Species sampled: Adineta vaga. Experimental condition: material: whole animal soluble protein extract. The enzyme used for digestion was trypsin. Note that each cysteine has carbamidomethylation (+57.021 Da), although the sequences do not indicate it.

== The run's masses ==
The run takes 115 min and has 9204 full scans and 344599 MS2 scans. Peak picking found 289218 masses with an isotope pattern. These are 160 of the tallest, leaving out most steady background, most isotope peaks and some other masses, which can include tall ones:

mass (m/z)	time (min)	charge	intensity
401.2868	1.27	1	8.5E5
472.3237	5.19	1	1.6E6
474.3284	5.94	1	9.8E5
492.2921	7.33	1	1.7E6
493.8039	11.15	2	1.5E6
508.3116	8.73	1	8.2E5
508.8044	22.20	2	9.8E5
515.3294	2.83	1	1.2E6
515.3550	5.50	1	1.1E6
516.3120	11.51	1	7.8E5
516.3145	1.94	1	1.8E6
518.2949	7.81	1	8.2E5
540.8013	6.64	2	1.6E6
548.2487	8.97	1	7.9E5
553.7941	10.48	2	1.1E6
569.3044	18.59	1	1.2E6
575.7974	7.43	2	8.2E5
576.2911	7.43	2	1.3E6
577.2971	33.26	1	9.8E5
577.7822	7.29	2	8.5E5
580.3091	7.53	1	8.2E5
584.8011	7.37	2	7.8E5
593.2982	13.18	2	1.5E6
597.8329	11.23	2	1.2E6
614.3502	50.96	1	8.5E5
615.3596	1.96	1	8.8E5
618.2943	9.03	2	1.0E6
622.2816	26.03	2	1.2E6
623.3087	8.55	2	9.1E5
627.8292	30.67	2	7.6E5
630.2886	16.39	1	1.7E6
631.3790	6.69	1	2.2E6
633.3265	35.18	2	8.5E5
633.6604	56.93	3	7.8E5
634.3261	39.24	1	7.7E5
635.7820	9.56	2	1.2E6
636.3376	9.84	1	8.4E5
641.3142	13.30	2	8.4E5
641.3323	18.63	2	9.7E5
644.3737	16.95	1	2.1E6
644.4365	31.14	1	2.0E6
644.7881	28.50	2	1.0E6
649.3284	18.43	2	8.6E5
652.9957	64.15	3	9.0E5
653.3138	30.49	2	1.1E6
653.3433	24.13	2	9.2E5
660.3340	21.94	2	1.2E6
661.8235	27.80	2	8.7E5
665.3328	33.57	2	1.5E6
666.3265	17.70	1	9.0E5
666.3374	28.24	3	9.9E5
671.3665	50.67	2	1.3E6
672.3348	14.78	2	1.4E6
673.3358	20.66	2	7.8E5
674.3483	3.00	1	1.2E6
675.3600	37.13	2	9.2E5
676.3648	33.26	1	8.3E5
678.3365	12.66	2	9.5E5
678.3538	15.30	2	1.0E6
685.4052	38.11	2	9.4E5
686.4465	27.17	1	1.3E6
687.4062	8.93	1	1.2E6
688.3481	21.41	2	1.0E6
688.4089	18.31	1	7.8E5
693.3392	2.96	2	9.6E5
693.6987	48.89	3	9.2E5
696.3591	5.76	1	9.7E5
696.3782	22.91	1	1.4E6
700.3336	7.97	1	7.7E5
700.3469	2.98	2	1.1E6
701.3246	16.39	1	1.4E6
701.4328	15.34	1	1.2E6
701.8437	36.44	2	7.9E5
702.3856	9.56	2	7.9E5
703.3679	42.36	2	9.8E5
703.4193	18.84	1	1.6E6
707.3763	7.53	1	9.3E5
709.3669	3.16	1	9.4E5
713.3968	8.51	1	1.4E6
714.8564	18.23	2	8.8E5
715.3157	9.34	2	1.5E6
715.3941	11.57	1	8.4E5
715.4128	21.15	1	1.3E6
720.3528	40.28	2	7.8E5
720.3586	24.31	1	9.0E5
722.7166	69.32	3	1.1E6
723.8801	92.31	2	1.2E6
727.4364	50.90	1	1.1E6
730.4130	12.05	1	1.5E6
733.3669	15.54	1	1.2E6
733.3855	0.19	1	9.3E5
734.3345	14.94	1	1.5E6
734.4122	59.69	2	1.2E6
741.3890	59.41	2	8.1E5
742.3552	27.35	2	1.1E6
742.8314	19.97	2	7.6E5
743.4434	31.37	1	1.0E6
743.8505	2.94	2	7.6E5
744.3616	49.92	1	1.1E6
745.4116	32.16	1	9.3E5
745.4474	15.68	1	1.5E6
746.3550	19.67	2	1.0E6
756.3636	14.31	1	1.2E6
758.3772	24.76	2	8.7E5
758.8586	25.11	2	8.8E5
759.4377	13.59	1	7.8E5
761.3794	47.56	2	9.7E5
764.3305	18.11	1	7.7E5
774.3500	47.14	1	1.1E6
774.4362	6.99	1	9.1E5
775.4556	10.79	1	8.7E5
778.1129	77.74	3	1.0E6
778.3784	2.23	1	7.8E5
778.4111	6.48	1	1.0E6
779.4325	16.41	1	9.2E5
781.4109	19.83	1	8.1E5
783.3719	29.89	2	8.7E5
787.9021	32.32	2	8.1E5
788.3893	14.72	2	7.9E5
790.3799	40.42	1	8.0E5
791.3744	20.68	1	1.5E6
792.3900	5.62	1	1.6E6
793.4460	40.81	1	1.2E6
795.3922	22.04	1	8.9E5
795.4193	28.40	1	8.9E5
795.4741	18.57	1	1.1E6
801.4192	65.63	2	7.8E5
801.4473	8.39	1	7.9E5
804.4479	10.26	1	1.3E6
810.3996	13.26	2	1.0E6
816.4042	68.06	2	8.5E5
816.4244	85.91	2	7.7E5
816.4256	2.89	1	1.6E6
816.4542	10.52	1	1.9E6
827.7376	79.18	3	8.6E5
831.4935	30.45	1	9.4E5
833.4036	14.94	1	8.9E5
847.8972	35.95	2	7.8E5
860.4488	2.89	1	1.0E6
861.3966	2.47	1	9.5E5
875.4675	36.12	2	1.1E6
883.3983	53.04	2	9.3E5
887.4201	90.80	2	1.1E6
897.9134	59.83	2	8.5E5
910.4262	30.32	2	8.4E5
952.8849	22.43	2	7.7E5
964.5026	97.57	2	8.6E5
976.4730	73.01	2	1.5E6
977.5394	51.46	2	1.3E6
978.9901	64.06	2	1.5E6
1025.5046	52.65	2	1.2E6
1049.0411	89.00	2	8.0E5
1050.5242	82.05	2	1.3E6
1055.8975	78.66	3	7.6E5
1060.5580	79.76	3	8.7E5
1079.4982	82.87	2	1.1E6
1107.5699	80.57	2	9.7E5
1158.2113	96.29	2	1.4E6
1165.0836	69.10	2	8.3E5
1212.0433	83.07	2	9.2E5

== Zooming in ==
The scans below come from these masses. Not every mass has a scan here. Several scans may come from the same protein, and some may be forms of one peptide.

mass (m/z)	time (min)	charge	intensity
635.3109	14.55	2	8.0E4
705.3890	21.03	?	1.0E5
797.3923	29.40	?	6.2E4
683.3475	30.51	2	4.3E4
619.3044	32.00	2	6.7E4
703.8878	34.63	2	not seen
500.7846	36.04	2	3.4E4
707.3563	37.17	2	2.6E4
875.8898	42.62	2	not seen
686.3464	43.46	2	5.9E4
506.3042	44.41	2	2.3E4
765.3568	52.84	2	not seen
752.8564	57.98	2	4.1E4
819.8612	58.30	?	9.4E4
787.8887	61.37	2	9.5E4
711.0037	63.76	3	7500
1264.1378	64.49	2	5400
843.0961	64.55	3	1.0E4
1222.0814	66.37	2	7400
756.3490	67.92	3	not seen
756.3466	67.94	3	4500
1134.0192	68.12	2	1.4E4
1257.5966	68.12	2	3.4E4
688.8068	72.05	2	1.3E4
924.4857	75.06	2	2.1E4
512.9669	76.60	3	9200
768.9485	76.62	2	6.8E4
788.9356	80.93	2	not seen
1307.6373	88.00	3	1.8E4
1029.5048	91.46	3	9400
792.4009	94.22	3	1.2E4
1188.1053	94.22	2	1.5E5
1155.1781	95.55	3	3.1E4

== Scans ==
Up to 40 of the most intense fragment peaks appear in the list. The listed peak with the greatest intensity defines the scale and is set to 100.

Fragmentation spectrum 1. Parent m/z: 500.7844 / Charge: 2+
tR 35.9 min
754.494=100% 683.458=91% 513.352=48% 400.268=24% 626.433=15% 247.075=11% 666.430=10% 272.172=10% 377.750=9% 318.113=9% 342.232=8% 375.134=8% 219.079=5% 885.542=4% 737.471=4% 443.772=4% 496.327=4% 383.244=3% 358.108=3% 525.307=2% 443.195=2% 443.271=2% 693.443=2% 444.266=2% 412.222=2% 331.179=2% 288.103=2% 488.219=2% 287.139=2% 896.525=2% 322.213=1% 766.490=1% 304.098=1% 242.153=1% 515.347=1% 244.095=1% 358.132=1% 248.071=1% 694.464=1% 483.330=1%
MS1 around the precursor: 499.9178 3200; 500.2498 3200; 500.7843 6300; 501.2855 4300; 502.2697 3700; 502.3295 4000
Candidate: DMAGLLKPR
P(correct): 0.99
Other contenders: none close
Source protein: pyruvate carboxylase (EDS130_LOCUS30276, A0A815D923, Adineta ricciae)
Peaks accounted for:
219.079 → a2
242.153 → internal-AGL
247.075 → b2
272.172 → y2
318.113 → b3
342.232 → y6^2
375.134 → b4
377.750 → y7^2
383.244 → y3-17
400.268 → y3
443.271 → y8^2
488.219 → b5
496.327 → y4-17
513.352 → y4
626.433 → y5
666.430 → y6-17
683.458 → y6
737.471 → y7-17
754.494 → y7
885.542 → y8

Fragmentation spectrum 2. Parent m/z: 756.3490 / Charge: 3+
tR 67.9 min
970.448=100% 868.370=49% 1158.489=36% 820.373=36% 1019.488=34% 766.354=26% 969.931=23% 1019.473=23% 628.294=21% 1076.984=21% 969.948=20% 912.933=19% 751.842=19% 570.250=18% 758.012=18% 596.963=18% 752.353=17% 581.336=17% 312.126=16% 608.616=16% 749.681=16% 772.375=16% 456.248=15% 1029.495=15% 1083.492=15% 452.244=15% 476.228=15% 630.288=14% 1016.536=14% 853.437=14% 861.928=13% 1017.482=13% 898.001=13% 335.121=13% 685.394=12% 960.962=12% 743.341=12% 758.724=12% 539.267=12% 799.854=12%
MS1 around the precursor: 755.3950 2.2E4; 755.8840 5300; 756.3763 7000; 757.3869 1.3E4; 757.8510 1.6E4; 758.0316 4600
Candidate: NDVDAIHPGYGFLSEN(deam)GDFAK
P(correct): 0.70
Other contenders: none close
Source protein: pyruvate carboxylase (EDS130_LOCUS30276, A0A815D923, Adineta ricciae), if the peptide is right
Peaks accounted for:
570.250 → b11^2
628.294 → b6
743.341 → y14-17^2
751.842 → y14^2
799.854 → b15-17^2
820.373 → y15^2
868.370 → y8
969.948 → y18^2
1019.488 → y19^2
1076.984 → y20^2

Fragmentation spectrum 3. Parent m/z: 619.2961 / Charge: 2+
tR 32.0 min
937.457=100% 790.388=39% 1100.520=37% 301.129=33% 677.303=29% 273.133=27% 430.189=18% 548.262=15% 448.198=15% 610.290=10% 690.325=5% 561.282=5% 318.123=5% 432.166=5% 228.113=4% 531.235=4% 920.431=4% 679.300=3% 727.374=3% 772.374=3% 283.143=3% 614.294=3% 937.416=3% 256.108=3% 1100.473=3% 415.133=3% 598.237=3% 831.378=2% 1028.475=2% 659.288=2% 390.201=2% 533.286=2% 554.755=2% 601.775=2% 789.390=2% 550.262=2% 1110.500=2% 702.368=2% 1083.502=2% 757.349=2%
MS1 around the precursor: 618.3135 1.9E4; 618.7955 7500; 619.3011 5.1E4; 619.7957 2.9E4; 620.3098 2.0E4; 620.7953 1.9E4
Candidate: HYFIEVNCR
P(correct): 0.99
Other contenders: none close
Source protein: pyruvate carboxylase (EDS130_LOCUS30276, A0A815D923, Adineta ricciae)
Peaks accounted for:
273.133 → a2
301.129 → b2
318.123 → y2-17
390.201 → internal-FIE
430.189 → b3-18
432.166 → y3-17
448.198 → b3
531.235 → y4-17
533.286 → a4
548.262 → y4
561.282 → b4
610.290 → p-18^2
659.288 → y5-18
677.303 → y5
690.325 → b5
772.374 → y6-18
789.390 → b6
790.388 → y6
920.431 → y7-17
937.457 → y7
1083.502 → y8-17
1100.520 → y8

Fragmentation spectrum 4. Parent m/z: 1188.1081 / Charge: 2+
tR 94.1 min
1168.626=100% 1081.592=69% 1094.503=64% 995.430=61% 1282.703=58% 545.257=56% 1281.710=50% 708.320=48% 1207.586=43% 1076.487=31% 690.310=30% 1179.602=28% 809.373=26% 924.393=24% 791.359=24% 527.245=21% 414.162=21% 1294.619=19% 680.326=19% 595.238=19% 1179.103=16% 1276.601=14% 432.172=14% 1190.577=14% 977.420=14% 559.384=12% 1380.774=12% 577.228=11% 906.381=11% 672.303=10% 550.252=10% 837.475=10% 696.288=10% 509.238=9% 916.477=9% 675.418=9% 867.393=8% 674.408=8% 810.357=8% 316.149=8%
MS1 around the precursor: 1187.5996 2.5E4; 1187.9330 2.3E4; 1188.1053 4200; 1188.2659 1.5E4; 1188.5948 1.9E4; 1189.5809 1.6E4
Candidate: IDSASAYTDAVISPFYDSLLVK
P(correct): 0.99
Other contenders: none close
Source protein: pyruvate carboxylase (EDS130_LOCUS30276, A0A815D923, Adineta ricciae)
Peaks accounted for:
316.149 → b3
527.245 → b6-18
545.257 → b6
559.384 → y5
674.408 → y6
680.326 → a7
690.310 → b7-18
708.320 → b7
791.359 → b8-18
809.373 → b8
837.475 → y7
906.381 → b9-18
924.393 → b9
977.420 → b10-18
995.430 → b10
1076.487 → b11-18
1081.592 → y9
1094.503 → b11
1168.626 → y10
1179.103 → p-18^2
1179.602 → p-17^2
1207.586 → b12
1276.601 → b13-18
1281.710 → y11
1282.703 → y11 13C
1294.619 → b13
1380.774 → y12

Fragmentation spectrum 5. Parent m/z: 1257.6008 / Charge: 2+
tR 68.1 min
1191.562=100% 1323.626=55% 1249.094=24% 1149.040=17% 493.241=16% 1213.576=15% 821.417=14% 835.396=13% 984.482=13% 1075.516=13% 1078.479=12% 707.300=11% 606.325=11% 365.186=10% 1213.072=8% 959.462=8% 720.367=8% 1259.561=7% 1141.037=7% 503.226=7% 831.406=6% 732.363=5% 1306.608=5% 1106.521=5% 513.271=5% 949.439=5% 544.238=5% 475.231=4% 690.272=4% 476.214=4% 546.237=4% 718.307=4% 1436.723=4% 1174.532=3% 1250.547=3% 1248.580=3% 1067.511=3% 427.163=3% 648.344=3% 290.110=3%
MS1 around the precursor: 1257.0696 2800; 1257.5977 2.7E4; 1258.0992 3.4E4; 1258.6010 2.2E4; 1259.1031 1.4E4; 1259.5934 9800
Candidate: SGNADVYKNEIPGGQYTNLQFQA
P(correct): 0.99
Other contenders: none close
Source protein: pyruvate carboxylase (EDS130_LOCUS30276, A0A815D923, Adineta ricciae)
Peaks accounted for:
365.186 → y3
427.163 → b5-18
475.231 → y4-18
476.214 → y4-17
493.241 → y4
503.226 → internal-PGGQY
544.238 → b6
606.325 → y5
690.272 → b7-17
707.300 → b7
720.367 → y6
821.417 → y7
835.396 → b8
949.439 → b9
984.482 → y8
1075.516 → b20^2
1078.479 → b10
1149.040 → b21^2
1174.532 → b11-17
1191.562 → b11
1213.072 → b22^2
1213.576 → b22^2 13C
1248.580 → p-18^2
1249.094 → p-17^2
1306.608 → y12-17
1323.626 → y12
1436.723 → y13

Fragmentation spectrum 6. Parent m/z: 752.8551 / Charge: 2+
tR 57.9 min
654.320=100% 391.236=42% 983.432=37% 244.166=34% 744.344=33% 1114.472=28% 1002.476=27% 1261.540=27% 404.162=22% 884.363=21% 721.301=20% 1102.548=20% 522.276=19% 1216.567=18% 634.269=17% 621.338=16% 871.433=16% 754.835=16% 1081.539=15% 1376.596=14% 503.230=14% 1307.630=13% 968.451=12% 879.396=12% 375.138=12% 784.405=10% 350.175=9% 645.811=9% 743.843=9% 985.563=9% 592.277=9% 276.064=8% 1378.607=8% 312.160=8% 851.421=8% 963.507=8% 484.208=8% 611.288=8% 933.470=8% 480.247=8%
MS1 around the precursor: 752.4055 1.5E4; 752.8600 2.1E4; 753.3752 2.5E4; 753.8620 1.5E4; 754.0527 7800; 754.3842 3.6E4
Candidate: KCDVMSYVMFPK
P(correct): 0.99
Other contenders: none close
Source protein: pyruvate carboxylase (EDS130_LOCUS30276, A0A815D923, Adineta ricciae)
Peaks accounted for:
244.166 → y2
276.064 → internal-CD
391.236 → y3
404.162 → b3
503.230 → b4
522.276 → y4
621.338 → y5
634.269 → b5
721.301 → b6
743.843 → p-18^2
744.344 → p-17^2
784.405 → y6
871.433 → y7
884.363 → b7
983.432 → b8
1002.476 → y8
1114.472 → b9
1216.567 → y10
1261.540 → b10
1376.596 → y11

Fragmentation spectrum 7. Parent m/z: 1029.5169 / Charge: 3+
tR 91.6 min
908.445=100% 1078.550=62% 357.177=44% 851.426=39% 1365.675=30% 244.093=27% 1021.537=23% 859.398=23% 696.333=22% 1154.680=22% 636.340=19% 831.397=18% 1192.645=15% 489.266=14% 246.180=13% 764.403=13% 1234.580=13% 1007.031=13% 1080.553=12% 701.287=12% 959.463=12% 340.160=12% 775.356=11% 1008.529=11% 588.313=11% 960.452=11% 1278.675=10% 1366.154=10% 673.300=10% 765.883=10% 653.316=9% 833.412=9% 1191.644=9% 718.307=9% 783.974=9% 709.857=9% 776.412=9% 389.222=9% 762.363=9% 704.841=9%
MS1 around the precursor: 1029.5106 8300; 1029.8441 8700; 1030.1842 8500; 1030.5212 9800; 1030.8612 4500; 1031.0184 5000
Candidate: NEIPGGQYTNLQFQAFSLGLGSQFENVK
P(correct): 0.99
Other contenders: none close
Source protein: pyruvate carboxylase (EDS130_LOCUS30276, A0A815D923, Adineta ricciae)
Peaks accounted for:
244.093 → b2
246.180 → y2
340.160 → internal-PGGQ
357.177 → b3
389.222 → internal-LQF
489.266 → y4
636.340 → y5
696.333 → b7
764.403 → y6
831.397 → a8
833.412 → y7-18
851.426 → y7
859.398 → b8
908.445 → y8
960.452 → b9
1007.031 → y18^2
1021.537 → y9
1078.550 → y10
1191.644 → y11
1278.675 → y12
1365.675 → y25^2

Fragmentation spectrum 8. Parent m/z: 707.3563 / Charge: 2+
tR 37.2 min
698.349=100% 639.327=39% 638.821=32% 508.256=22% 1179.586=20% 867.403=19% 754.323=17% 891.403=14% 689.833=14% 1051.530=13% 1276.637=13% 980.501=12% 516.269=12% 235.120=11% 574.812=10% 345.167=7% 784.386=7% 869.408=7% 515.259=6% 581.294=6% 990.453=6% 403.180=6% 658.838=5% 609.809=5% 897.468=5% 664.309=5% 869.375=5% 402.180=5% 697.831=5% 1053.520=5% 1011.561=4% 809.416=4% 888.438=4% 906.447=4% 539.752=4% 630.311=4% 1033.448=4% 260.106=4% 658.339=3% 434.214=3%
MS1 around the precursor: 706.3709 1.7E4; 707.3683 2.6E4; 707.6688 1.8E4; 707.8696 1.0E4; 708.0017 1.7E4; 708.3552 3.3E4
Candidate: HPQALLMDTTMR
P(correct): 0.99
Other contenders: none close
Source protein: pyruvate carboxylase (EDS130_LOCUS30276, A0A815D923, Adineta ricciae)
Peaks accounted for:
235.120 → b2
345.167 → b3-18
434.214 → b4
508.256 → y4
581.294 → y10-18^2
630.311 → y11-17^2
638.821 → y11^2
639.327 → y11^2 13C
698.349 → p-18^2
754.323 → y6
867.403 → y7
888.438 → b8-18
906.447 → b8
980.501 → y8
1051.530 → y9
1179.586 → y10
1276.637 → y11

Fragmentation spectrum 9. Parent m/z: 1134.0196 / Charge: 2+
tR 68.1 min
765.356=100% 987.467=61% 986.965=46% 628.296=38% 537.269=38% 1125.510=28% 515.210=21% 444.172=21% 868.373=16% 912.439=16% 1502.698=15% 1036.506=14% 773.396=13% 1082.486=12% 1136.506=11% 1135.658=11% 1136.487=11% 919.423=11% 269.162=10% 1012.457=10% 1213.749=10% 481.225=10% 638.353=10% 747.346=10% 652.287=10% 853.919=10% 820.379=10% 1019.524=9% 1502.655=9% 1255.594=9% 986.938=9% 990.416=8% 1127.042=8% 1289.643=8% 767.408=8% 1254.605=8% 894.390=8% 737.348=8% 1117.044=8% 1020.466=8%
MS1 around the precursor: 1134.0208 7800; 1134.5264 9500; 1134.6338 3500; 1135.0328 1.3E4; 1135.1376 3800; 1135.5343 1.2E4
Candidate: NDVDAIHPGYGFLSEN(deam)GDFAK
P(correct): 0.98
Other contenders: none close
Source protein: pyruvate carboxylase (EDS130_LOCUS30276, A0A815D923, Adineta ricciae)
Peaks accounted for:
444.172 → b4
515.210 → b5
537.269 → y5
628.296 → b6
652.287 → y6
747.346 → b7-18
765.356 → b7
820.379 → y15^2
868.373 → y8
894.390 → b17^2
912.439 → y17^2
919.423 → b9
1082.486 → b10
1125.510 → p-17^2
1502.698 → y14

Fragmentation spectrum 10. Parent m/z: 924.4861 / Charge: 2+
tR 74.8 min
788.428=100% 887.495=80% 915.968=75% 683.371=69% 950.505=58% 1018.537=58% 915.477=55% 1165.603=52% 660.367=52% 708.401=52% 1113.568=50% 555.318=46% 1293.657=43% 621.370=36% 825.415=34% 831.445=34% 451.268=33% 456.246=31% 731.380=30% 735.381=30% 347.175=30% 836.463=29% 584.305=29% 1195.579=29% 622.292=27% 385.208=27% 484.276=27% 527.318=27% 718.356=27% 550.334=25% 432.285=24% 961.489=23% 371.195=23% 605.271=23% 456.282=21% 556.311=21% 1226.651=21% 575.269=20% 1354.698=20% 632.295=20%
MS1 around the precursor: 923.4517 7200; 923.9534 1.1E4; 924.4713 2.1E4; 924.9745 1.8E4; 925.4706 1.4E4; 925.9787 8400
Candidate: VVGDLAQFMVQNNLTAK
P(correct): 0.99
Other contenders: none close
Source protein: pyruvate carboxylase (EDS130_LOCUS30276, A0A815D923, Adineta ricciae)
Peaks accounted for:
371.195 → b4
385.208 → internal-VGDL
432.285 → y4
456.282 → a5
484.276 → b5
527.318 → a6
555.318 → b6
660.367 → y6
683.371 → b7
788.428 → y7
825.415 → y15^2
887.495 → y8
915.477 → p-18^2
915.968 → p-17^2
961.489 → b9
1018.537 → y9
1165.603 → y10
1293.657 → y11

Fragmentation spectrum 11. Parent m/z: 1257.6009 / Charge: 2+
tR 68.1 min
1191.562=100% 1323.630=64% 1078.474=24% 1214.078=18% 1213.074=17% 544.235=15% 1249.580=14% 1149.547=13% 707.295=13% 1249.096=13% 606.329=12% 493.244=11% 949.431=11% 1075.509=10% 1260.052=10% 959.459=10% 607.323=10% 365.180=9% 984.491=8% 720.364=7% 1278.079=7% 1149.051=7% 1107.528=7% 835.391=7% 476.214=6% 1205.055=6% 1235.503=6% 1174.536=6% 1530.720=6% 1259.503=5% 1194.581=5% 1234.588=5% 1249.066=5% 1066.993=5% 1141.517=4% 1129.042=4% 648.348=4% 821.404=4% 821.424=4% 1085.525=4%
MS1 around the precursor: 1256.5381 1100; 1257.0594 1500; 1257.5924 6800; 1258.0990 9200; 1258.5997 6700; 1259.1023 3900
The same precursor as scan 5 and at about the same time. Recurring here: that scan's b22^2, y3, y4, y5, y6, y7, y8 and y12.
Candidate: SGNADVYKNEIPGGQYTNLQFQA
P(correct): 0.99
Other contenders: none close
Source protein: pyruvate carboxylase (EDS130_LOCUS30276, A0A815D923, Adineta ricciae)
Peaks accounted for:
365.180 → y3
476.214 → y4-17
493.244 → y4
544.235 → b6
606.329 → y5
707.295 → b7
720.364 → y6
821.424 → y7
835.391 → b8
949.431 → b9
984.491 → y8
1066.993 → b20-17^2
1075.509 → b20^2
1078.474 → b10
1149.051 → b21^2
1149.547 → b21^2 13C
1174.536 → b11-17
1191.562 → b11
1205.055 → y22-18^2
1213.074 → b22^2
1214.078 → y22^2
1249.096 → p-17^2
1323.630 → y12
1530.720 → b15

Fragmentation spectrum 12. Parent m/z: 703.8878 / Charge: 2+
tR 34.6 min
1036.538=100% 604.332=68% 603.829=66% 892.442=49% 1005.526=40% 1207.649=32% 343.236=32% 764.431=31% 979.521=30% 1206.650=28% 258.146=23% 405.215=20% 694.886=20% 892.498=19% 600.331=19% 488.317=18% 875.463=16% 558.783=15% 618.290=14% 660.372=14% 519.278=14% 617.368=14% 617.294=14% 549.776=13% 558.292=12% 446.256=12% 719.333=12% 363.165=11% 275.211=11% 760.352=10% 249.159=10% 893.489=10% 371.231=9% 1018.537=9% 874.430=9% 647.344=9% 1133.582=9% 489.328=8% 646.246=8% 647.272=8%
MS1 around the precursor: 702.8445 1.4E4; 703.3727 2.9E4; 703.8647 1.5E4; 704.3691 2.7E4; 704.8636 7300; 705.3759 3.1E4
Candidate: SLGLGSQFENVKK
P(correct): 0.99
Other contenders: none close
Source protein: pyruvate carboxylase (EDS130_LOCUS30276, A0A815D923, Adineta ricciae)
Peaks accounted for:
258.146 → b3
275.211 → y2
343.236 → a4
363.165 → internal-SQF
371.231 → b4
488.317 → y4
600.331 → y5-17
603.829 → y11^2
604.332 → y11^2 13C
617.368 → y5
660.372 → y12^2
694.886 → p-18^2
764.431 → y6
875.463 → y7-17
892.498 → y7
979.521 → y8
1018.537 → y9-18
1036.538 → y9
1206.650 → y11
1207.649 → y11 13C

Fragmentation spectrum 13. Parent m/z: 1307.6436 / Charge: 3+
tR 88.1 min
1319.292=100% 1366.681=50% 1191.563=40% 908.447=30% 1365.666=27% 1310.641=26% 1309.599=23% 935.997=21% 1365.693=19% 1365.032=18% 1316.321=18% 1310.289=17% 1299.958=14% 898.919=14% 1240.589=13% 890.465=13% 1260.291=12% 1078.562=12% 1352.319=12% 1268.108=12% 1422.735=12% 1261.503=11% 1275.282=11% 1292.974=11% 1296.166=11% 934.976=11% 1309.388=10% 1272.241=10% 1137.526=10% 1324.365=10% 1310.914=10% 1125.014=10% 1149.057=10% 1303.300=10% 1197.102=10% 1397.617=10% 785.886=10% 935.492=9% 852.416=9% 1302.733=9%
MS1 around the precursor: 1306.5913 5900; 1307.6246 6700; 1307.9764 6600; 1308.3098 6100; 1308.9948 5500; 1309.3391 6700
Against scan 7, the neutral mass is about 834.38 Da heavier. Recurring here: scan 7's y8, y10 and y25^2. Moved by the same mass: that scan's b3 to 1191.563 (b11 here).
Candidate: SGNADVYKNEIPGGQYTNLQFQAFSLGLGSQFENVK
P(correct): 0.60
Other contenders: none close
Source protein: pyruvate carboxylase (EDS130_LOCUS30276, A0A815D923, Adineta ricciae), if the peptide is right
Peaks accounted for:
908.447 → y8
1078.562 → y10
1149.057 → b21^2
1191.563 → b11
1365.666 → b25^2
1365.693 → y25^2

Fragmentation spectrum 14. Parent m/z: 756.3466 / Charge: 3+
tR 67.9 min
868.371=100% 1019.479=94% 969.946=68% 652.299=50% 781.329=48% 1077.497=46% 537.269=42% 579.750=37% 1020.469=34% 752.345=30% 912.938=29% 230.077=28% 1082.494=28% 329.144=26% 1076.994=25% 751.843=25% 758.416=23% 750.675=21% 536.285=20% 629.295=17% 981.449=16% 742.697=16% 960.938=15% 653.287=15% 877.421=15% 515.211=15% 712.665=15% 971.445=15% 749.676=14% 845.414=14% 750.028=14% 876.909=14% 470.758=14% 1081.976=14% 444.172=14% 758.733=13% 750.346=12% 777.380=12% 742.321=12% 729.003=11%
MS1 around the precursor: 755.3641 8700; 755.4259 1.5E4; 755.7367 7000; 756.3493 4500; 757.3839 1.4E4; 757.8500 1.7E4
The same neutral mass as scan 9, in a different charge state and at about the same time. The peaks in common include scan 9's b4, b5, b10, y5, y6 and y8.
Candidate: NDVDAIHPGYGFLSEN(deam)GDFAK
P(correct): 0.98
Other contenders: none close
Source protein: pyruvate carboxylase (EDS130_LOCUS30276, A0A815D923, Adineta ricciae)
Peaks accounted for:
230.077 → b2
329.144 → b3
444.172 → b4
515.211 → b5
537.269 → y5
652.299 → y6
750.346 → p-18^3
750.675 → p-17^3
751.843 → y14^2
752.345 → y14^2 13C
781.329 → y7
868.371 → y8
876.909 → y16^2
960.938 → y18-18^2
969.946 → y18^2
981.449 → y9
1019.479 → y19^2
1076.994 → y20^2
1077.497 → y20^2 13C
1082.494 → b10

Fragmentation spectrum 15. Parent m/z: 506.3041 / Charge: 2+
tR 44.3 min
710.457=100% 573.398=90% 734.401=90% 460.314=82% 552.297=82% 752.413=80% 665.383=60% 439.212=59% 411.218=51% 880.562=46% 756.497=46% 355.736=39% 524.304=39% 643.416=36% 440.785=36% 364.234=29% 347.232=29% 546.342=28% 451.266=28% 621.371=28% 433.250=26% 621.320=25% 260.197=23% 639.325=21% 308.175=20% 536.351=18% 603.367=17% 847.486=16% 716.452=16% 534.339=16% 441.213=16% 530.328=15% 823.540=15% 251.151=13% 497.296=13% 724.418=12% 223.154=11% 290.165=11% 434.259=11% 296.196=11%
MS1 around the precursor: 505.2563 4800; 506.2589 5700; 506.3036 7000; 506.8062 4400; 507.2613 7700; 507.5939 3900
Candidate: MGIHILSIK
P(correct): 0.99
Other contenders: none close
Source protein: pyruvate carboxylase (EDS130_LOCUS30276, A0A815D923, Adineta ricciae)
Peaks accounted for:
223.154 → internal-IH-28
251.151 → internal-IH
260.197 → y2
308.175 → internal-GIH
347.232 → y3
355.736 → y6^2
364.234 → internal-IHI
411.218 → a4
433.250 → b8^2
439.212 → b4
440.785 → y8^2
451.266 → internal-HILS
460.314 → y4
497.296 → p-18^2
524.304 → a5
552.297 → b5
573.398 → y5
665.383 → b6
710.457 → y6
724.418 → a7
734.401 → b7-18
752.413 → b7
823.540 → y7
847.486 → b8-18
880.562 → y8

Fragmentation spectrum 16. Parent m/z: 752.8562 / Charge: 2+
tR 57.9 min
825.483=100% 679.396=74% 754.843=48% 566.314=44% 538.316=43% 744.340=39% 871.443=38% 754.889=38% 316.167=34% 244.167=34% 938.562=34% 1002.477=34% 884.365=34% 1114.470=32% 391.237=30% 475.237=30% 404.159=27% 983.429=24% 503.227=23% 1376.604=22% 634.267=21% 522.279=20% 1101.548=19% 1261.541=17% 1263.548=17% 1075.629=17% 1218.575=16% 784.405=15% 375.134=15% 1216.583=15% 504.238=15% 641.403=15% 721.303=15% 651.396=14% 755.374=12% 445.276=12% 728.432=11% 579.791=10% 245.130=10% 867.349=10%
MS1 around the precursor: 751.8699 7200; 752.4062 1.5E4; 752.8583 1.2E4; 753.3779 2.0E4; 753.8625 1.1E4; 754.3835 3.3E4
Same precursor as scan 6 and at about the same time. Shared peaks include that scan's y2, y3, y4, y6, y7, y8, y10 and y11.
Candidate: KCDVMSYVMFPK
P(correct): 0.99
Other contenders: none close
Source protein: pyruvate carboxylase (EDS130_LOCUS30276, A0A815D923, Adineta ricciae)
Peaks accounted for:
244.167 → y2
245.130 → internal-FP
375.134 → internal-CDV
391.237 → y3
404.159 → b3
475.237 → a4
503.227 → b4
522.279 → y4
634.267 → b5
721.303 → b6
744.340 → p-17^2
784.405 → y6
867.349 → b7-17
871.443 → y7
884.365 → b7
983.429 → b8
1002.477 → y8
1101.548 → y9
1114.470 → b9
1216.583 → y10
1261.541 → b10
1376.604 → y11

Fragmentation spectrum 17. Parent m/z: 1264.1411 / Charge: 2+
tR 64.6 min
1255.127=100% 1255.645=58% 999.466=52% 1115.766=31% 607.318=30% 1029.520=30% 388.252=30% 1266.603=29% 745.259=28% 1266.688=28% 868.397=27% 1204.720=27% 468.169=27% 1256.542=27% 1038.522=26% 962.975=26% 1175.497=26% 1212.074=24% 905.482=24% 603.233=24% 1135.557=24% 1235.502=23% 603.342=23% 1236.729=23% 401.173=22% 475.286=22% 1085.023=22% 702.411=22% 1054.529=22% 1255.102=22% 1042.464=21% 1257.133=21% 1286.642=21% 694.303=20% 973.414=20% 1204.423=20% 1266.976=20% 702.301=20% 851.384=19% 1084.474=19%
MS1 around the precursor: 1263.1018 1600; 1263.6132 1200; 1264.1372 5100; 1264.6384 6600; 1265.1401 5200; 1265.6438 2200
Candidate: LQVEHTCSEEITGIDIVQSQIK
P(correct): 0.90
Other contenders: none close
Source protein: pyruvate carboxylase (EDS130_LOCUS30276, A0A815D923, Adineta ricciae)
Peaks accounted for:
388.252 → y3
475.286 → y4
603.342 → y5
607.318 → b5
702.411 → y6
851.384 → b7-17
868.397 → b7
962.975 → b17^2
1029.520 → y18^2
1084.474 → b9
1085.023 → y19-18^2
1255.127 → p-18^2
1255.645 → p-17^2

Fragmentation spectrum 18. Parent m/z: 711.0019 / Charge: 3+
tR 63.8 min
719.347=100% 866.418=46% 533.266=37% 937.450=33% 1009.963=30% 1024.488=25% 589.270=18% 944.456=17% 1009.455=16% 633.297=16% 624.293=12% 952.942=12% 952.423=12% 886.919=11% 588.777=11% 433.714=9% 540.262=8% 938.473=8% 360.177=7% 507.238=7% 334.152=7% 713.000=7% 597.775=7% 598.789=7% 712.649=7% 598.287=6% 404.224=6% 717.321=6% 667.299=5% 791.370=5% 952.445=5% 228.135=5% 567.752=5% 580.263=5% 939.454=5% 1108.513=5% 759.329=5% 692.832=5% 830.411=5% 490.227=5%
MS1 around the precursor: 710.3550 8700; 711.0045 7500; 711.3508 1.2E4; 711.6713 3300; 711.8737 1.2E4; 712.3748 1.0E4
Candidate: LNMDKVNEYSAFWEQTR
P(correct): 0.50
Other contenders: INMDKVNEYSAFWEQTR (prob. 0.50)
Source protein: pyruvate carboxylase (EDS130_LOCUS30276, A0A815D923, Adineta ricciae)
Peaks accounted for, taking the likeliest candidate:
228.135 → b2
360.177 → y5^2
404.224 → y3
433.714 → y6^2
533.266 → y4
588.777 → b10-18^2
589.270 → b10-17^2
597.775 → b10^2
624.293 → b11-18^2
633.297 → b11^2
719.347 → y5
791.370 → b13-17^2
866.418 → y6
886.919 → y14^2
937.450 → y7
944.456 → b8
952.445 → y15^2
1009.455 → y16^2
1009.963 → y16^2 13C
1024.488 → y8

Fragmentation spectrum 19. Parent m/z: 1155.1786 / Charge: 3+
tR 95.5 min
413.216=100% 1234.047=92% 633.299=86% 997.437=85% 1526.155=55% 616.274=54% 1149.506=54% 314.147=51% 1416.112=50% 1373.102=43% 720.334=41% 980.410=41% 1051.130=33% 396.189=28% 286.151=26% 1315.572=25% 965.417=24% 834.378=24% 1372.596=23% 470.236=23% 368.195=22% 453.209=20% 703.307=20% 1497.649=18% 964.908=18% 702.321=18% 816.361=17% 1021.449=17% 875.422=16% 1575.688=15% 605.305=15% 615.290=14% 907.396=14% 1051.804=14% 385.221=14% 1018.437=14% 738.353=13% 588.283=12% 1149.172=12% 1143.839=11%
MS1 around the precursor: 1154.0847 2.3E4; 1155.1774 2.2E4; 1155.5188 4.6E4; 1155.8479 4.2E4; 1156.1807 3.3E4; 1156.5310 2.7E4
Candidate: GANAVGYSNYPDNVIDAFCQM(ox)AVDHGMDIFR
P(correct): 0.90
Other contenders: none close
Source protein: pyruvate carboxylase (EDS130_LOCUS30276, A0A815D923, Adineta ricciae)
Peaks accounted for:
286.151 → a4
314.147 → b4
385.221 → a5
396.189 → b5-17
413.216 → b5
453.209 → b6-17
470.236 → b6
605.305 → a7
615.290 → b7-18
616.274 → b7-17
633.299 → b7
702.321 → b8-18
703.307 → b8-17
720.334 → b8
738.353 → y6
816.361 → b9-18
834.378 → b9
875.422 → y7
907.396 → y15^2
964.908 → y16^2
965.417 → y16^2 13C
980.410 → b10-17
997.437 → b10
1021.449 → y17^2
1149.172 → p-18^3
1149.506 → p-17^3
1234.047 → y21^2
1315.572 → y22^2
1372.596 → y23^2
1373.102 → y23^2 13C
1416.112 → y24^2
1497.649 → y25^2
1526.155 → y26^2
1575.688 → y27^2

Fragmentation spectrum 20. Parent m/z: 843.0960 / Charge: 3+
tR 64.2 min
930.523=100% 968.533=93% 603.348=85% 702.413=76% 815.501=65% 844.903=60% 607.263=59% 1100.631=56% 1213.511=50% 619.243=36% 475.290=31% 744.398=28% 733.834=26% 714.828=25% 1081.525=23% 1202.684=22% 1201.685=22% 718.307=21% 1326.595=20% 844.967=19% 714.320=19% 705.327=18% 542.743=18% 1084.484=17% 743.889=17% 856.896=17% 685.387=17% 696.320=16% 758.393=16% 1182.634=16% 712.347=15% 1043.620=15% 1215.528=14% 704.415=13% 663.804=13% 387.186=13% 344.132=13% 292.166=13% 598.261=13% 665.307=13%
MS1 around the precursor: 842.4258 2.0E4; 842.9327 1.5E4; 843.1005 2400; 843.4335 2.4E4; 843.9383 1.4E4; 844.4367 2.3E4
Same neutral mass as scan 17, at another charge and at about the same time. Shared peaks include that scan's b9, y4, y5 and y6.
Candidate: LQVEHTCSEEITGIDIVQSQIK
P(correct): 0.90
Other contenders: none close
Source protein: pyruvate carboxylase (EDS130_LOCUS30276, A0A815D923, Adineta ricciae)
Peaks accounted for:
387.186 → internal-TGID
475.290 → y4
542.743 → b9^2
598.261 → b10-18^2
603.348 → y5
607.263 → b10^2
663.804 → b11^2
685.387 → y6-17
702.413 → y6
705.327 → b12-18^2
714.320 → b12^2
714.828 → b12^2 13C
733.834 → b13-18^2
815.501 → y7
856.896 → b15^2
930.523 → y8
1043.620 → y9
1084.484 → b9
1100.631 → y10
1201.685 → y11
1202.684 → y11 13C
1213.511 → b10
1326.595 → b11

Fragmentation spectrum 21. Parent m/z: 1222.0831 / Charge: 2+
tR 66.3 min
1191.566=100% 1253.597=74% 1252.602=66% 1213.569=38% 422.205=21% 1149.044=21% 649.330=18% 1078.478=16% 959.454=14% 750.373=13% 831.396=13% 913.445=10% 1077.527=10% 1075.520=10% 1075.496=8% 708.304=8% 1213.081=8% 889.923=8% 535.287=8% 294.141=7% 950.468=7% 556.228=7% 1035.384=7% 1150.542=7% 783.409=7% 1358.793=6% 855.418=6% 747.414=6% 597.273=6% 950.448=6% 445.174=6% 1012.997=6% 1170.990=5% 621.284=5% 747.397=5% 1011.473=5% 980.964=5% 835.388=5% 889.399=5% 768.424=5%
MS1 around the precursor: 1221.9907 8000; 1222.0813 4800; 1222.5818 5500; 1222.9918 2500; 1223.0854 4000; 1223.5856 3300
Against scan 5, this peptide measures about 71.04 Da lighter. The peaks in common include scan 5's b8, b10, b11, b20^2 and b21^2. Shifted by that mass: scan 5's y4 to 422.205 (y3 here), y5 to 535.287 (y4 here), y6 to 649.330 (y5 here), y7 to 750.373 (y6 here), y8 to 913.445 (y7 here).
Candidate: SGNADVYKNEIPGGQYTNLQFQ
P(correct): 0.99
Other contenders: none close
Source protein: pyruvate carboxylase (EDS130_LOCUS30276, A0A815D923, Adineta ricciae)
Peaks accounted for:
294.141 → y2
422.205 → y3
445.174 → b5
535.287 → y4
649.330 → y5
750.373 → y6
835.388 → b8
889.399 → b17-17^2
913.445 → y7
950.468 → y16^2
1011.473 → b19^2
1075.520 → b20^2
1078.478 → b10
1149.044 → b21^2
1191.566 → b11
1213.081 → p-18^2
1213.569 → p-17^2
1252.602 → y11
1253.597 → y11 13C

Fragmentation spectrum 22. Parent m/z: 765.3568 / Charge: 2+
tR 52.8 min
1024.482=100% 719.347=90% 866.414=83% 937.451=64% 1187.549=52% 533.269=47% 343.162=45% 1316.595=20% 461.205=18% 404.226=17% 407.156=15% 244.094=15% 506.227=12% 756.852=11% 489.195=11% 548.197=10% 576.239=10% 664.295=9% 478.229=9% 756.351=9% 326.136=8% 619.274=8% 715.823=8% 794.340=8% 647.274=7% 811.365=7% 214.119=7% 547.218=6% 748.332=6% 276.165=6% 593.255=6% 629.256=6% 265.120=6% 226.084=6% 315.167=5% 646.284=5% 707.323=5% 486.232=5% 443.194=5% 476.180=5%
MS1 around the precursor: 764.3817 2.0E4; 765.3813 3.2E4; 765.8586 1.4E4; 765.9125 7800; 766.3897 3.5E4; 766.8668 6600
Candidate: VNEYSAFWEQTR
P(correct): 0.99
Other contenders: none close
Source protein: pyruvate carboxylase (EDS130_LOCUS30276, A0A815D923, Adineta ricciae)
Peaks accounted for:
214.119 → b2
226.084 → internal-NE-18
244.094 → internal-NE
276.165 → y2
315.167 → a3
326.136 → b3-17
343.162 → b3
404.226 → y3
407.156 → internal-NEY
478.229 → a4
489.195 → b4-17
506.227 → b4
533.269 → y4
576.239 → b5-17
593.255 → b5
646.284 → b6-18
647.274 → b6-17
664.295 → b6
715.823 → y11^2
719.347 → y5
756.351 → p-18^2
756.852 → p-17^2
794.340 → b7-17
811.365 → b7
866.414 → y6
937.451 → y7
1024.482 → y8
1187.549 → y9
1316.595 → y10

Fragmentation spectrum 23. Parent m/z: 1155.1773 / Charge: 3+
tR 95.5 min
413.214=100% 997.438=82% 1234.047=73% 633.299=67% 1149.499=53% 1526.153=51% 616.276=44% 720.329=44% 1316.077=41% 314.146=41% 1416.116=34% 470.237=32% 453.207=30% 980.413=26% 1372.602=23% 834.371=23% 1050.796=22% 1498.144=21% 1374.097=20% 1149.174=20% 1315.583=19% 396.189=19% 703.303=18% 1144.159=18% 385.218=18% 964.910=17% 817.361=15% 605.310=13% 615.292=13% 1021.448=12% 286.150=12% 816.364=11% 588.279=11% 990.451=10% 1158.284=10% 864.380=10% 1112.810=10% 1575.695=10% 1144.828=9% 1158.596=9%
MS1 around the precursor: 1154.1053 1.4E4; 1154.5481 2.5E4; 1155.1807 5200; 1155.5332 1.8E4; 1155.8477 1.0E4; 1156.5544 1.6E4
Same precursor as scan 19 and at about the same time. Shared peaks include that scan's y16^2, y17^2, y21^2, y22^2, y23^2, y24^2, y26^2 and y27^2.
Candidate: GANAVGYSNYPDNVIDAFCQM(ox)AVDHGMDIFR
P(correct): 0.85
Other contenders: none close
Source protein: pyruvate carboxylase (EDS130_LOCUS30276, A0A815D923, Adineta ricciae)
Peaks accounted for:
286.150 → a4
314.146 → b4
385.218 → a5
396.189 → b5-17
413.214 → b5
453.207 → b6-17
470.237 → b6
615.292 → b7-18
616.276 → b7-17
633.299 → b7
703.303 → b8-17
720.329 → b8
816.364 → b9-18
834.371 → b9
964.910 → y16^2
980.413 → b10-17
990.451 → y8
997.438 → b10
1021.448 → y17^2
1149.174 → p-18^3
1149.499 → p-17^3
1234.047 → y21^2
1315.583 → y22^2
1316.077 → y22^2 13C
1372.602 → y23^2
1416.116 → y24^2
1526.153 → y26^2
1575.695 → y27^2

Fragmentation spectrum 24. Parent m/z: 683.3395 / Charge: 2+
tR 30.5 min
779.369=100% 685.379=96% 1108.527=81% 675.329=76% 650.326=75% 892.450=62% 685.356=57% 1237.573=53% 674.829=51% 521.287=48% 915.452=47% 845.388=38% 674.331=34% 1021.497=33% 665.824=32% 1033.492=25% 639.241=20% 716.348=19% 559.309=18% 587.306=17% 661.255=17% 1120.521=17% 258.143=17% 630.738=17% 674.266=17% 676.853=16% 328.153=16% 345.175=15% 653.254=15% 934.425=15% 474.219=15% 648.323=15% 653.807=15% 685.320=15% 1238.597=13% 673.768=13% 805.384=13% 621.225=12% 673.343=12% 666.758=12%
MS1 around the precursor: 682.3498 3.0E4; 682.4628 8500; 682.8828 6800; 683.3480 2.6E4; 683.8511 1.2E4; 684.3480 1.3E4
Candidate: KESELEEAFQR
P(correct): 0.99
Other contenders: none close
Source protein: pyruvate carboxylase (EDS130_LOCUS30276, A0A815D923, Adineta ricciae)
Peaks accounted for:
258.143 → b2
328.153 → b3-17
345.175 → b3
474.219 → b4
521.287 → y4
559.309 → a5
587.306 → b5
650.326 → y5
674.331 → p-18^2
674.829 → p-17^2
675.329 → p-17^2 13C
716.348 → b6
779.369 → y6
845.388 → b7
892.450 → y7
1021.497 → y8
1108.527 → y9
1237.573 → y10

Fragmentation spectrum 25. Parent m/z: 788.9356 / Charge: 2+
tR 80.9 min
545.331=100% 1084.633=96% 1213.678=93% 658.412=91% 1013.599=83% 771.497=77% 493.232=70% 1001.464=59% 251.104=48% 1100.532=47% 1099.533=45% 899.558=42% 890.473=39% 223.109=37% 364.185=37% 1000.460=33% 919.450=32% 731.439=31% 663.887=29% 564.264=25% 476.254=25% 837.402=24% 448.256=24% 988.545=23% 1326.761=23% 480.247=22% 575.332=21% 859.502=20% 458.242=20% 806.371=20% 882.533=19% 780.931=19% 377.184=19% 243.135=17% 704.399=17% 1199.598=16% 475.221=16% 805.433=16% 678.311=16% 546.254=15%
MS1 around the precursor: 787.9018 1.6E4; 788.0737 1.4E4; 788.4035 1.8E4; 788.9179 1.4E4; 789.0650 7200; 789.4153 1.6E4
Candidate: SYIEANQLLGDIIK
P(correct): 0.50
Other contenders: SYIEANQLLGDLIK (prob. 0.50)
Source protein: pyruvate carboxylase (EDS130_LOCUS30276, A0A815D923, Adineta ricciae)
Peaks accounted for, taking the likeliest candidate:
223.109 → a2
243.135 → internal-IE
251.104 → b2
364.185 → b3
475.221 → b4-18
493.232 → b4
545.331 → y5
546.254 → b5-18
564.264 → b5
658.412 → y6
663.887 → y12^2
678.311 → b6
771.497 → y7
806.371 → b7
882.533 → y8-17
899.558 → y8
919.450 → b8
1013.599 → y9
1084.633 → y10
1213.678 → y11
1326.761 → y12
Likely also present: GTAFVVYEDIFDAK, charge 2, m/z 787.89; its peaks: b4 377.184, b5 476.254, y4 480.247, y7 837.402, y8 1000.460, y9 1099.533

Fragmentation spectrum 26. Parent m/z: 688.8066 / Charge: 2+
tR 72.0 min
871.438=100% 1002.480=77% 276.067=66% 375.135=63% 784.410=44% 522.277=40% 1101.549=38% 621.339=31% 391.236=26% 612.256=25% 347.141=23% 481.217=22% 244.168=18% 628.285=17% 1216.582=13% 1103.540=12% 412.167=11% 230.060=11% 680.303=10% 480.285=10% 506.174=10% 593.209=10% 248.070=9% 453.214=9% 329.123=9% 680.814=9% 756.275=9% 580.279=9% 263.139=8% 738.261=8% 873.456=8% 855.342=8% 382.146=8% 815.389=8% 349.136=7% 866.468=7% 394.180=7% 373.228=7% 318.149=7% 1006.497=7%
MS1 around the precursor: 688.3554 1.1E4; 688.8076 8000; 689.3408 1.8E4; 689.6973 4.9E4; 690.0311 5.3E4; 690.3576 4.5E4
Relative to scan 6, this peptide measures about 128.10 Da lighter. Recurring here: scan 6's y2, y3, y4, y5, y6, y7, y8 and y10. Moved by the same mass: scan 6's b3 to 276.067 (b2 here), b4 to 375.135 (b3 here), b5 to 506.174 (b4 here), b6 to 593.209 (b5 here), b7 to 756.275 (b6 here).
Candidate: CDVMSYVMFPK
P(correct): 0.99
Other contenders: none close
Source protein: pyruvate carboxylase (EDS130_LOCUS30276, A0A815D923, Adineta ricciae)
Peaks accounted for:
244.168 → y2
248.070 → a2
263.139 → internal-YV
276.067 → b2
318.149 → internal-VMS
347.141 → a3
373.228 → y3-18
375.135 → b3
382.146 → internal-MSY
391.236 → y3
394.180 → internal-YVM
481.217 → internal-VMSY
506.174 → b4
522.277 → y4
593.209 → b5
621.339 → y5
680.303 → p-17^2
738.261 → b6-18
756.275 → b6
784.410 → y6
855.342 → b7
871.438 → y7
1002.480 → y8
1101.549 → y9
1216.582 → y10

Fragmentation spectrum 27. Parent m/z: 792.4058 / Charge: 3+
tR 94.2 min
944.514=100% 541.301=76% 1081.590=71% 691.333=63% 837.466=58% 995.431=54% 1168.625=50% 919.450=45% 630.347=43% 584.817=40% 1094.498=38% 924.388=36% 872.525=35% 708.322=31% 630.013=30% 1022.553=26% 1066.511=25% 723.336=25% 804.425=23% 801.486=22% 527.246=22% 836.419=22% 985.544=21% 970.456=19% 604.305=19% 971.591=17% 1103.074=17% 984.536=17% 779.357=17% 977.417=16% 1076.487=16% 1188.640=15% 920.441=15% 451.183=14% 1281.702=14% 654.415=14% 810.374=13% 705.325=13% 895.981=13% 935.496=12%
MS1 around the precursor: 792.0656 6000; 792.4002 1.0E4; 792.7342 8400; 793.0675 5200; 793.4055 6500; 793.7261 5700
The same neutral mass as scan 4, at another charge and at about the same time. Shared peaks include scan 4's b7, b9, b10, b11, y7, y9, y10 and y11.
Candidate: IDSASAYTDAVISPFYDSLLVK
P(correct): 0.90
Other contenders: none close
Source protein: pyruvate carboxylase (EDS130_LOCUS30276, A0A815D923, Adineta ricciae)
Peaks accounted for:
451.183 → internal-AYTD
527.246 → b6-18
541.301 → y9^2
584.817 → y10^2
708.322 → b7
723.336 → internal-PFYDSL
837.466 → y7
924.388 → b9
977.417 → b10-18
984.536 → y8
995.431 → b10
1076.487 → b11-18
1081.590 → y9
1094.498 → b11
1168.625 → y10
1281.702 → y11

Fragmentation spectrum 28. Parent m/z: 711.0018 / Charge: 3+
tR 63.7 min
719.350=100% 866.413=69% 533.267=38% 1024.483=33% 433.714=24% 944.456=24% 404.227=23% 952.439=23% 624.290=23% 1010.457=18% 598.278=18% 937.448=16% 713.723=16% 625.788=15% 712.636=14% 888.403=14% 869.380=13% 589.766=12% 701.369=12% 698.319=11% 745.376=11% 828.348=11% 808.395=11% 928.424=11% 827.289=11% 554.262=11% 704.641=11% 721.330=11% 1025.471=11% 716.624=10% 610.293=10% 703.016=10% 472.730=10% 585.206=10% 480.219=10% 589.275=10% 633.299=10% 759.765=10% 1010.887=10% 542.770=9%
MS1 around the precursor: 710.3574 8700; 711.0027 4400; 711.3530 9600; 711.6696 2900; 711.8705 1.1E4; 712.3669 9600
Candidate: LNMDKVNEYSAFWEQTR
P(correct): 0.50
Other contenders: INMDKVNEYSAFWEQTR (prob. 0.50)
Source protein: pyruvate carboxylase (EDS130_LOCUS30276, A0A815D923, Adineta ricciae)
Peaks accounted for, taking the likeliest candidate:
404.227 → y3
433.714 → y6^2
472.730 → b8^2
533.267 → y4
554.262 → b9^2
624.290 → b11-18^2
633.299 → b11^2
698.319 → b12-17^2
701.369 → b6
719.350 → y5
866.413 → y6
928.424 → b15^2
937.448 → y7
944.456 → b8
952.439 → y15^2
1024.483 → y8

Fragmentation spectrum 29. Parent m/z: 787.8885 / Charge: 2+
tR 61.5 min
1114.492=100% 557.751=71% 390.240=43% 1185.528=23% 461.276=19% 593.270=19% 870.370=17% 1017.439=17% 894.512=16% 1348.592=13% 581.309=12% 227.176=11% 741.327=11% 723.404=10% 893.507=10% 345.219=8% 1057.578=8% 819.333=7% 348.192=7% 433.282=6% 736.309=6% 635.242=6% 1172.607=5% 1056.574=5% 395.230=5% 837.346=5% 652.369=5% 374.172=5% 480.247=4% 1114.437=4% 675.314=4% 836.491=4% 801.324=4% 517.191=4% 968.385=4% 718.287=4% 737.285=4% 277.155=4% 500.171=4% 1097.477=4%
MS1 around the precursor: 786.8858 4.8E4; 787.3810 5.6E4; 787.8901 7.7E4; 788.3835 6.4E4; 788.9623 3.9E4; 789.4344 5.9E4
Candidate: LLYAPFECTTTMK
P(correct): 0.99
Other contenders: none close
Source protein: pyruvate carboxylase (EDS130_LOCUS30276, A0A815D923, Adineta ricciae)
Peaks accounted for:
227.176 → b2
277.155 → internal-LY
348.192 → internal-LYA
374.172 → internal-PFE
390.240 → b3
433.282 → a4
461.276 → b4
480.247 → y4
557.751 → y9^2
593.270 → y10^2
741.327 → y6
870.370 → y7
1017.439 → y8
1114.492 → y9
1185.528 → y10
1348.592 → y11
Likely also present: ANDSEYGLAASVFTK, charge 2, m/z 786.88; its peaks: y3 395.230, b5 517.191, y6 652.369, y7 723.404, y8 836.491, y9 893.507, y10 1056.574

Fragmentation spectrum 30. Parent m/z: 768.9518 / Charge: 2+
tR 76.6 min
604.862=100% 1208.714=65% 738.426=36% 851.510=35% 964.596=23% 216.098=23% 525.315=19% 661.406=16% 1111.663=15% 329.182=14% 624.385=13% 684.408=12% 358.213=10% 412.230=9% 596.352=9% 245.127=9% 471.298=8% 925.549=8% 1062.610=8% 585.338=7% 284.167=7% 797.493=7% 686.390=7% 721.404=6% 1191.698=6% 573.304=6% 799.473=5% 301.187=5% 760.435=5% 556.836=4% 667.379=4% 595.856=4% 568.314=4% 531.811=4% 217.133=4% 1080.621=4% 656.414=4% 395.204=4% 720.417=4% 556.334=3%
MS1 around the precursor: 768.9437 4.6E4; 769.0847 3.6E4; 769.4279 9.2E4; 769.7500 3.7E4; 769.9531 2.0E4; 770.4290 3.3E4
Candidate: TNIPFLLNVLQHK
P(correct): 0.99
Other contenders: none close
Source protein: pyruvate carboxylase (EDS130_LOCUS30276, A0A815D923, Adineta ricciae)
Peaks accounted for:
216.098 → b2
217.133 → internal-PF-28
245.127 → internal-PF
301.187 → a3
329.182 → b3
358.213 → internal-IPF
395.204 → y3-17
412.230 → y3
471.298 → internal-IPFL
525.315 → y4
556.334 → y9^2
556.836 → y9^2 13C
573.304 → b5
585.338 → internal-PFLLN
596.352 → y10-17^2
604.862 → y10^2
624.385 → y5
661.406 → y11^2
684.408 → internal-PFLLNV
686.390 → b6
721.404 → y6-17
738.426 → y6
760.435 → p-17^2
799.473 → b7
851.510 → y7
964.596 → y8
1111.663 → y9
1191.698 → y10-17
1208.714 → y10

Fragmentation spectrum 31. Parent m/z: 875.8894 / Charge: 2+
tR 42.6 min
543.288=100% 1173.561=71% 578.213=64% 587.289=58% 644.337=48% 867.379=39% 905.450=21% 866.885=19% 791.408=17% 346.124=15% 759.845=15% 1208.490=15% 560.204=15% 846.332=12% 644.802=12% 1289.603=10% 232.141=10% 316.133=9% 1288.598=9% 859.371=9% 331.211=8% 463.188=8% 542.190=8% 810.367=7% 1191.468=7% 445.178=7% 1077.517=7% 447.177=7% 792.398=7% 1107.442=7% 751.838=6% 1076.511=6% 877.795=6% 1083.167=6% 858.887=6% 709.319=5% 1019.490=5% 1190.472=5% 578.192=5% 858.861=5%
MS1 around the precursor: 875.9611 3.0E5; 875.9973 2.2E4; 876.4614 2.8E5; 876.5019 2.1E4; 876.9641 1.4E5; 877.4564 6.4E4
Candidate: MTTEDPGNNFTPDVGR
P(correct): 0.99
Other contenders: none close
Source protein: pyruvate carboxylase (EDS130_LOCUS30276, A0A815D923, Adineta ricciae)
Peaks accounted for:
232.141 → y2
316.133 → b3-18
331.211 → y3
346.124 → internal-TED
445.178 → b4-18
463.188 → b4
543.288 → y5
560.204 → b5-18
578.213 → b5
587.289 → y11^2
644.337 → y6
644.802 → y12^2
709.319 → y13^2
759.845 → y14^2
791.408 → y7
810.367 → y15^2
846.332 → b8
866.885 → p-18^2
867.379 → p-17^2
905.450 → y8
1019.490 → y9
1076.511 → y10
1077.517 → y10 13C
1107.442 → b10
1173.561 → y11
1190.472 → b11-18
1191.468 → b11-17
1208.490 → b11
1288.598 → y12
1289.603 → y12 13C

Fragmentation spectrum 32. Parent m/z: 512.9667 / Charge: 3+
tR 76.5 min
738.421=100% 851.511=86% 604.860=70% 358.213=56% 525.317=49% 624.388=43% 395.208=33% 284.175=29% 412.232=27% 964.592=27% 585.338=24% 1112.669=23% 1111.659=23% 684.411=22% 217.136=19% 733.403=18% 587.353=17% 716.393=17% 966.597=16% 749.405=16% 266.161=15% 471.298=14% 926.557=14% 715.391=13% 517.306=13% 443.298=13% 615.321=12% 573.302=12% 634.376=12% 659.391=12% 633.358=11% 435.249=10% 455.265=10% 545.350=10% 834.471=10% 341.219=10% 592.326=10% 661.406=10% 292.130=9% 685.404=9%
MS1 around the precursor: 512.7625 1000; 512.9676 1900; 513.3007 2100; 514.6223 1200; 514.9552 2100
Same neutral mass as scan 30, in a different charge state and at about the same time. Recurring here: scan 30's y4, y5, y6, y7, y8, y9, y10^2 and y11^2.
Candidate: TNIPFLLNVLQHK
P(correct): 0.99
Other contenders: none close
Source protein: pyruvate carboxylase (EDS130_LOCUS30276, A0A815D923, Adineta ricciae)
Peaks accounted for:
266.161 → y2-18
284.175 → y2
341.219 → internal-LLN
358.213 → internal-IPF
395.208 → y3-17
412.232 → y3
455.265 → internal-NVLQ
471.298 → internal-IPFL
525.317 → y4
573.302 → b5
585.338 → internal-PFLLN
604.860 → y10^2
624.388 → y5
661.406 → y11^2
684.411 → internal-PFLLNV
738.421 → y6
834.471 → y7-17
851.511 → y7
964.592 → y8
1111.659 → y9
1112.669 → y9 13C

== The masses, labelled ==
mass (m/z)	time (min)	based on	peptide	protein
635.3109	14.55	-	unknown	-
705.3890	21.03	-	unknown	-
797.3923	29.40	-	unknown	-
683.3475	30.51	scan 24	KESELEEAFQR	pyruvate carboxylase (A0A815D923)
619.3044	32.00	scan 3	HYFIEVNCR	pyruvate carboxylase (A0A815D923)
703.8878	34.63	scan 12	SLGLGSQFENVKK	pyruvate carboxylase (A0A815D923)
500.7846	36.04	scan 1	DMAGLLKPR	pyruvate carboxylase (A0A815D923)
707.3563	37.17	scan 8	HPQALLMDTTMR	pyruvate carboxylase (A0A815D923)
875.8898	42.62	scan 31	MTTEDPGNNFTPDVGR	pyruvate carboxylase (A0A815D923)
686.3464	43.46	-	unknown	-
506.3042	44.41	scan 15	MGIHILSIK	pyruvate carboxylase (A0A815D923)
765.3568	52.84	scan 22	VNEYSAFWEQTR	pyruvate carboxylase (A0A815D923)
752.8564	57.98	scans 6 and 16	KCDVMSYVMFPK	pyruvate carboxylase (A0A815D923)
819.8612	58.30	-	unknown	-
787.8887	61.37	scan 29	LLYAPFECTTTMK	pyruvate carboxylase (A0A815D923)
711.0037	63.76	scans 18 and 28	LNMDKVNEYSAFWEQTR (I or L uncertain)	pyruvate carboxylase (A0A815D923)
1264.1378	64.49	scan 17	LQVEHTCSEEITGIDIVQSQIK	pyruvate carboxylase (A0A815D923)
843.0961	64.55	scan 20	LQVEHTCSEEITGIDIVQSQIK	pyruvate carboxylase (A0A815D923)
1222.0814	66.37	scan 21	SGNADVYKNEIPGGQYTNLQFQ	pyruvate carboxylase (A0A815D923)
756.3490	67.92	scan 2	NDVDAIHPGYGFLSEN(deam)GDFAK (uncertain)	pyruvate carboxylase (A0A815D923), if the peptide is right
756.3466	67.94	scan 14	NDVDAIHPGYGFLSEN(deam)GDFAK	pyruvate carboxylase (A0A815D923)
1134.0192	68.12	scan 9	NDVDAIHPGYGFLSEN(deam)GDFAK	pyruvate carboxylase (A0A815D923)
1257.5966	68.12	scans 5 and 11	SGNADVYKNEIPGGQYTNLQFQA	pyruvate carboxylase (A0A815D923)
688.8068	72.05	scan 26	CDVMSYVMFPK	pyruvate carboxylase (A0A815D923)
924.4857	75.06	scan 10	VVGDLAQFMVQNNLTAK	pyruvate carboxylase (A0A815D923)
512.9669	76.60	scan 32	TNIPFLLNVLQHK	pyruvate carboxylase (A0A815D923)
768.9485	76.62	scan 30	TNIPFLLNVLQHK	pyruvate carboxylase (A0A815D923)
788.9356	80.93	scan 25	SYIEANQLLGDIIK (I or L uncertain)	pyruvate carboxylase (A0A815D923)
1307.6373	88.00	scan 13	SGNADVYKNEIPGGQYTNLQFQAFSLGLGSQFENVK (uncertain)	pyruvate carboxylase (A0A815D923), if the peptide is right
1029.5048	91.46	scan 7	NEIPGGQYTNLQFQAFSLGLGSQFENVK	pyruvate carboxylase (A0A815D923)
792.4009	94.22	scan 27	IDSASAYTDAVISPFYDSLLVK	pyruvate carboxylase (A0A815D923)
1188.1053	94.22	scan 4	IDSASAYTDAVISPFYDSLLVK	pyruvate carboxylase (A0A815D923)
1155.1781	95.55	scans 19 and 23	GANAVGYSNYPDNVIDAFCQM(ox)AVDHGMDIFR	pyruvate carboxylase (A0A815D923)

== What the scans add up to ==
- Scans 1, 3, 4, 5, 6, 7, 8, 9, 10, 11, 12, 14, 15, 16, 17, 18, 19, 20, 21, 22, 23, 24, 25, 26, 27, 28, 29, 30, 31 and 32: 22 peptides of pyruvate carboxylase (EDS130_LOCUS30276, A0A815D923, Adineta ricciae). These scans cover residues 960-980, 1060-1070, 1171-1201, 1229-1244, 1258-1279, 1308-1320, 1411-1422, 1496-1526, 1584-1601, 1677-1757, 1764-1780 and 1856-1867 of its 2031 residues. Scans 2 and 13 may belong here too.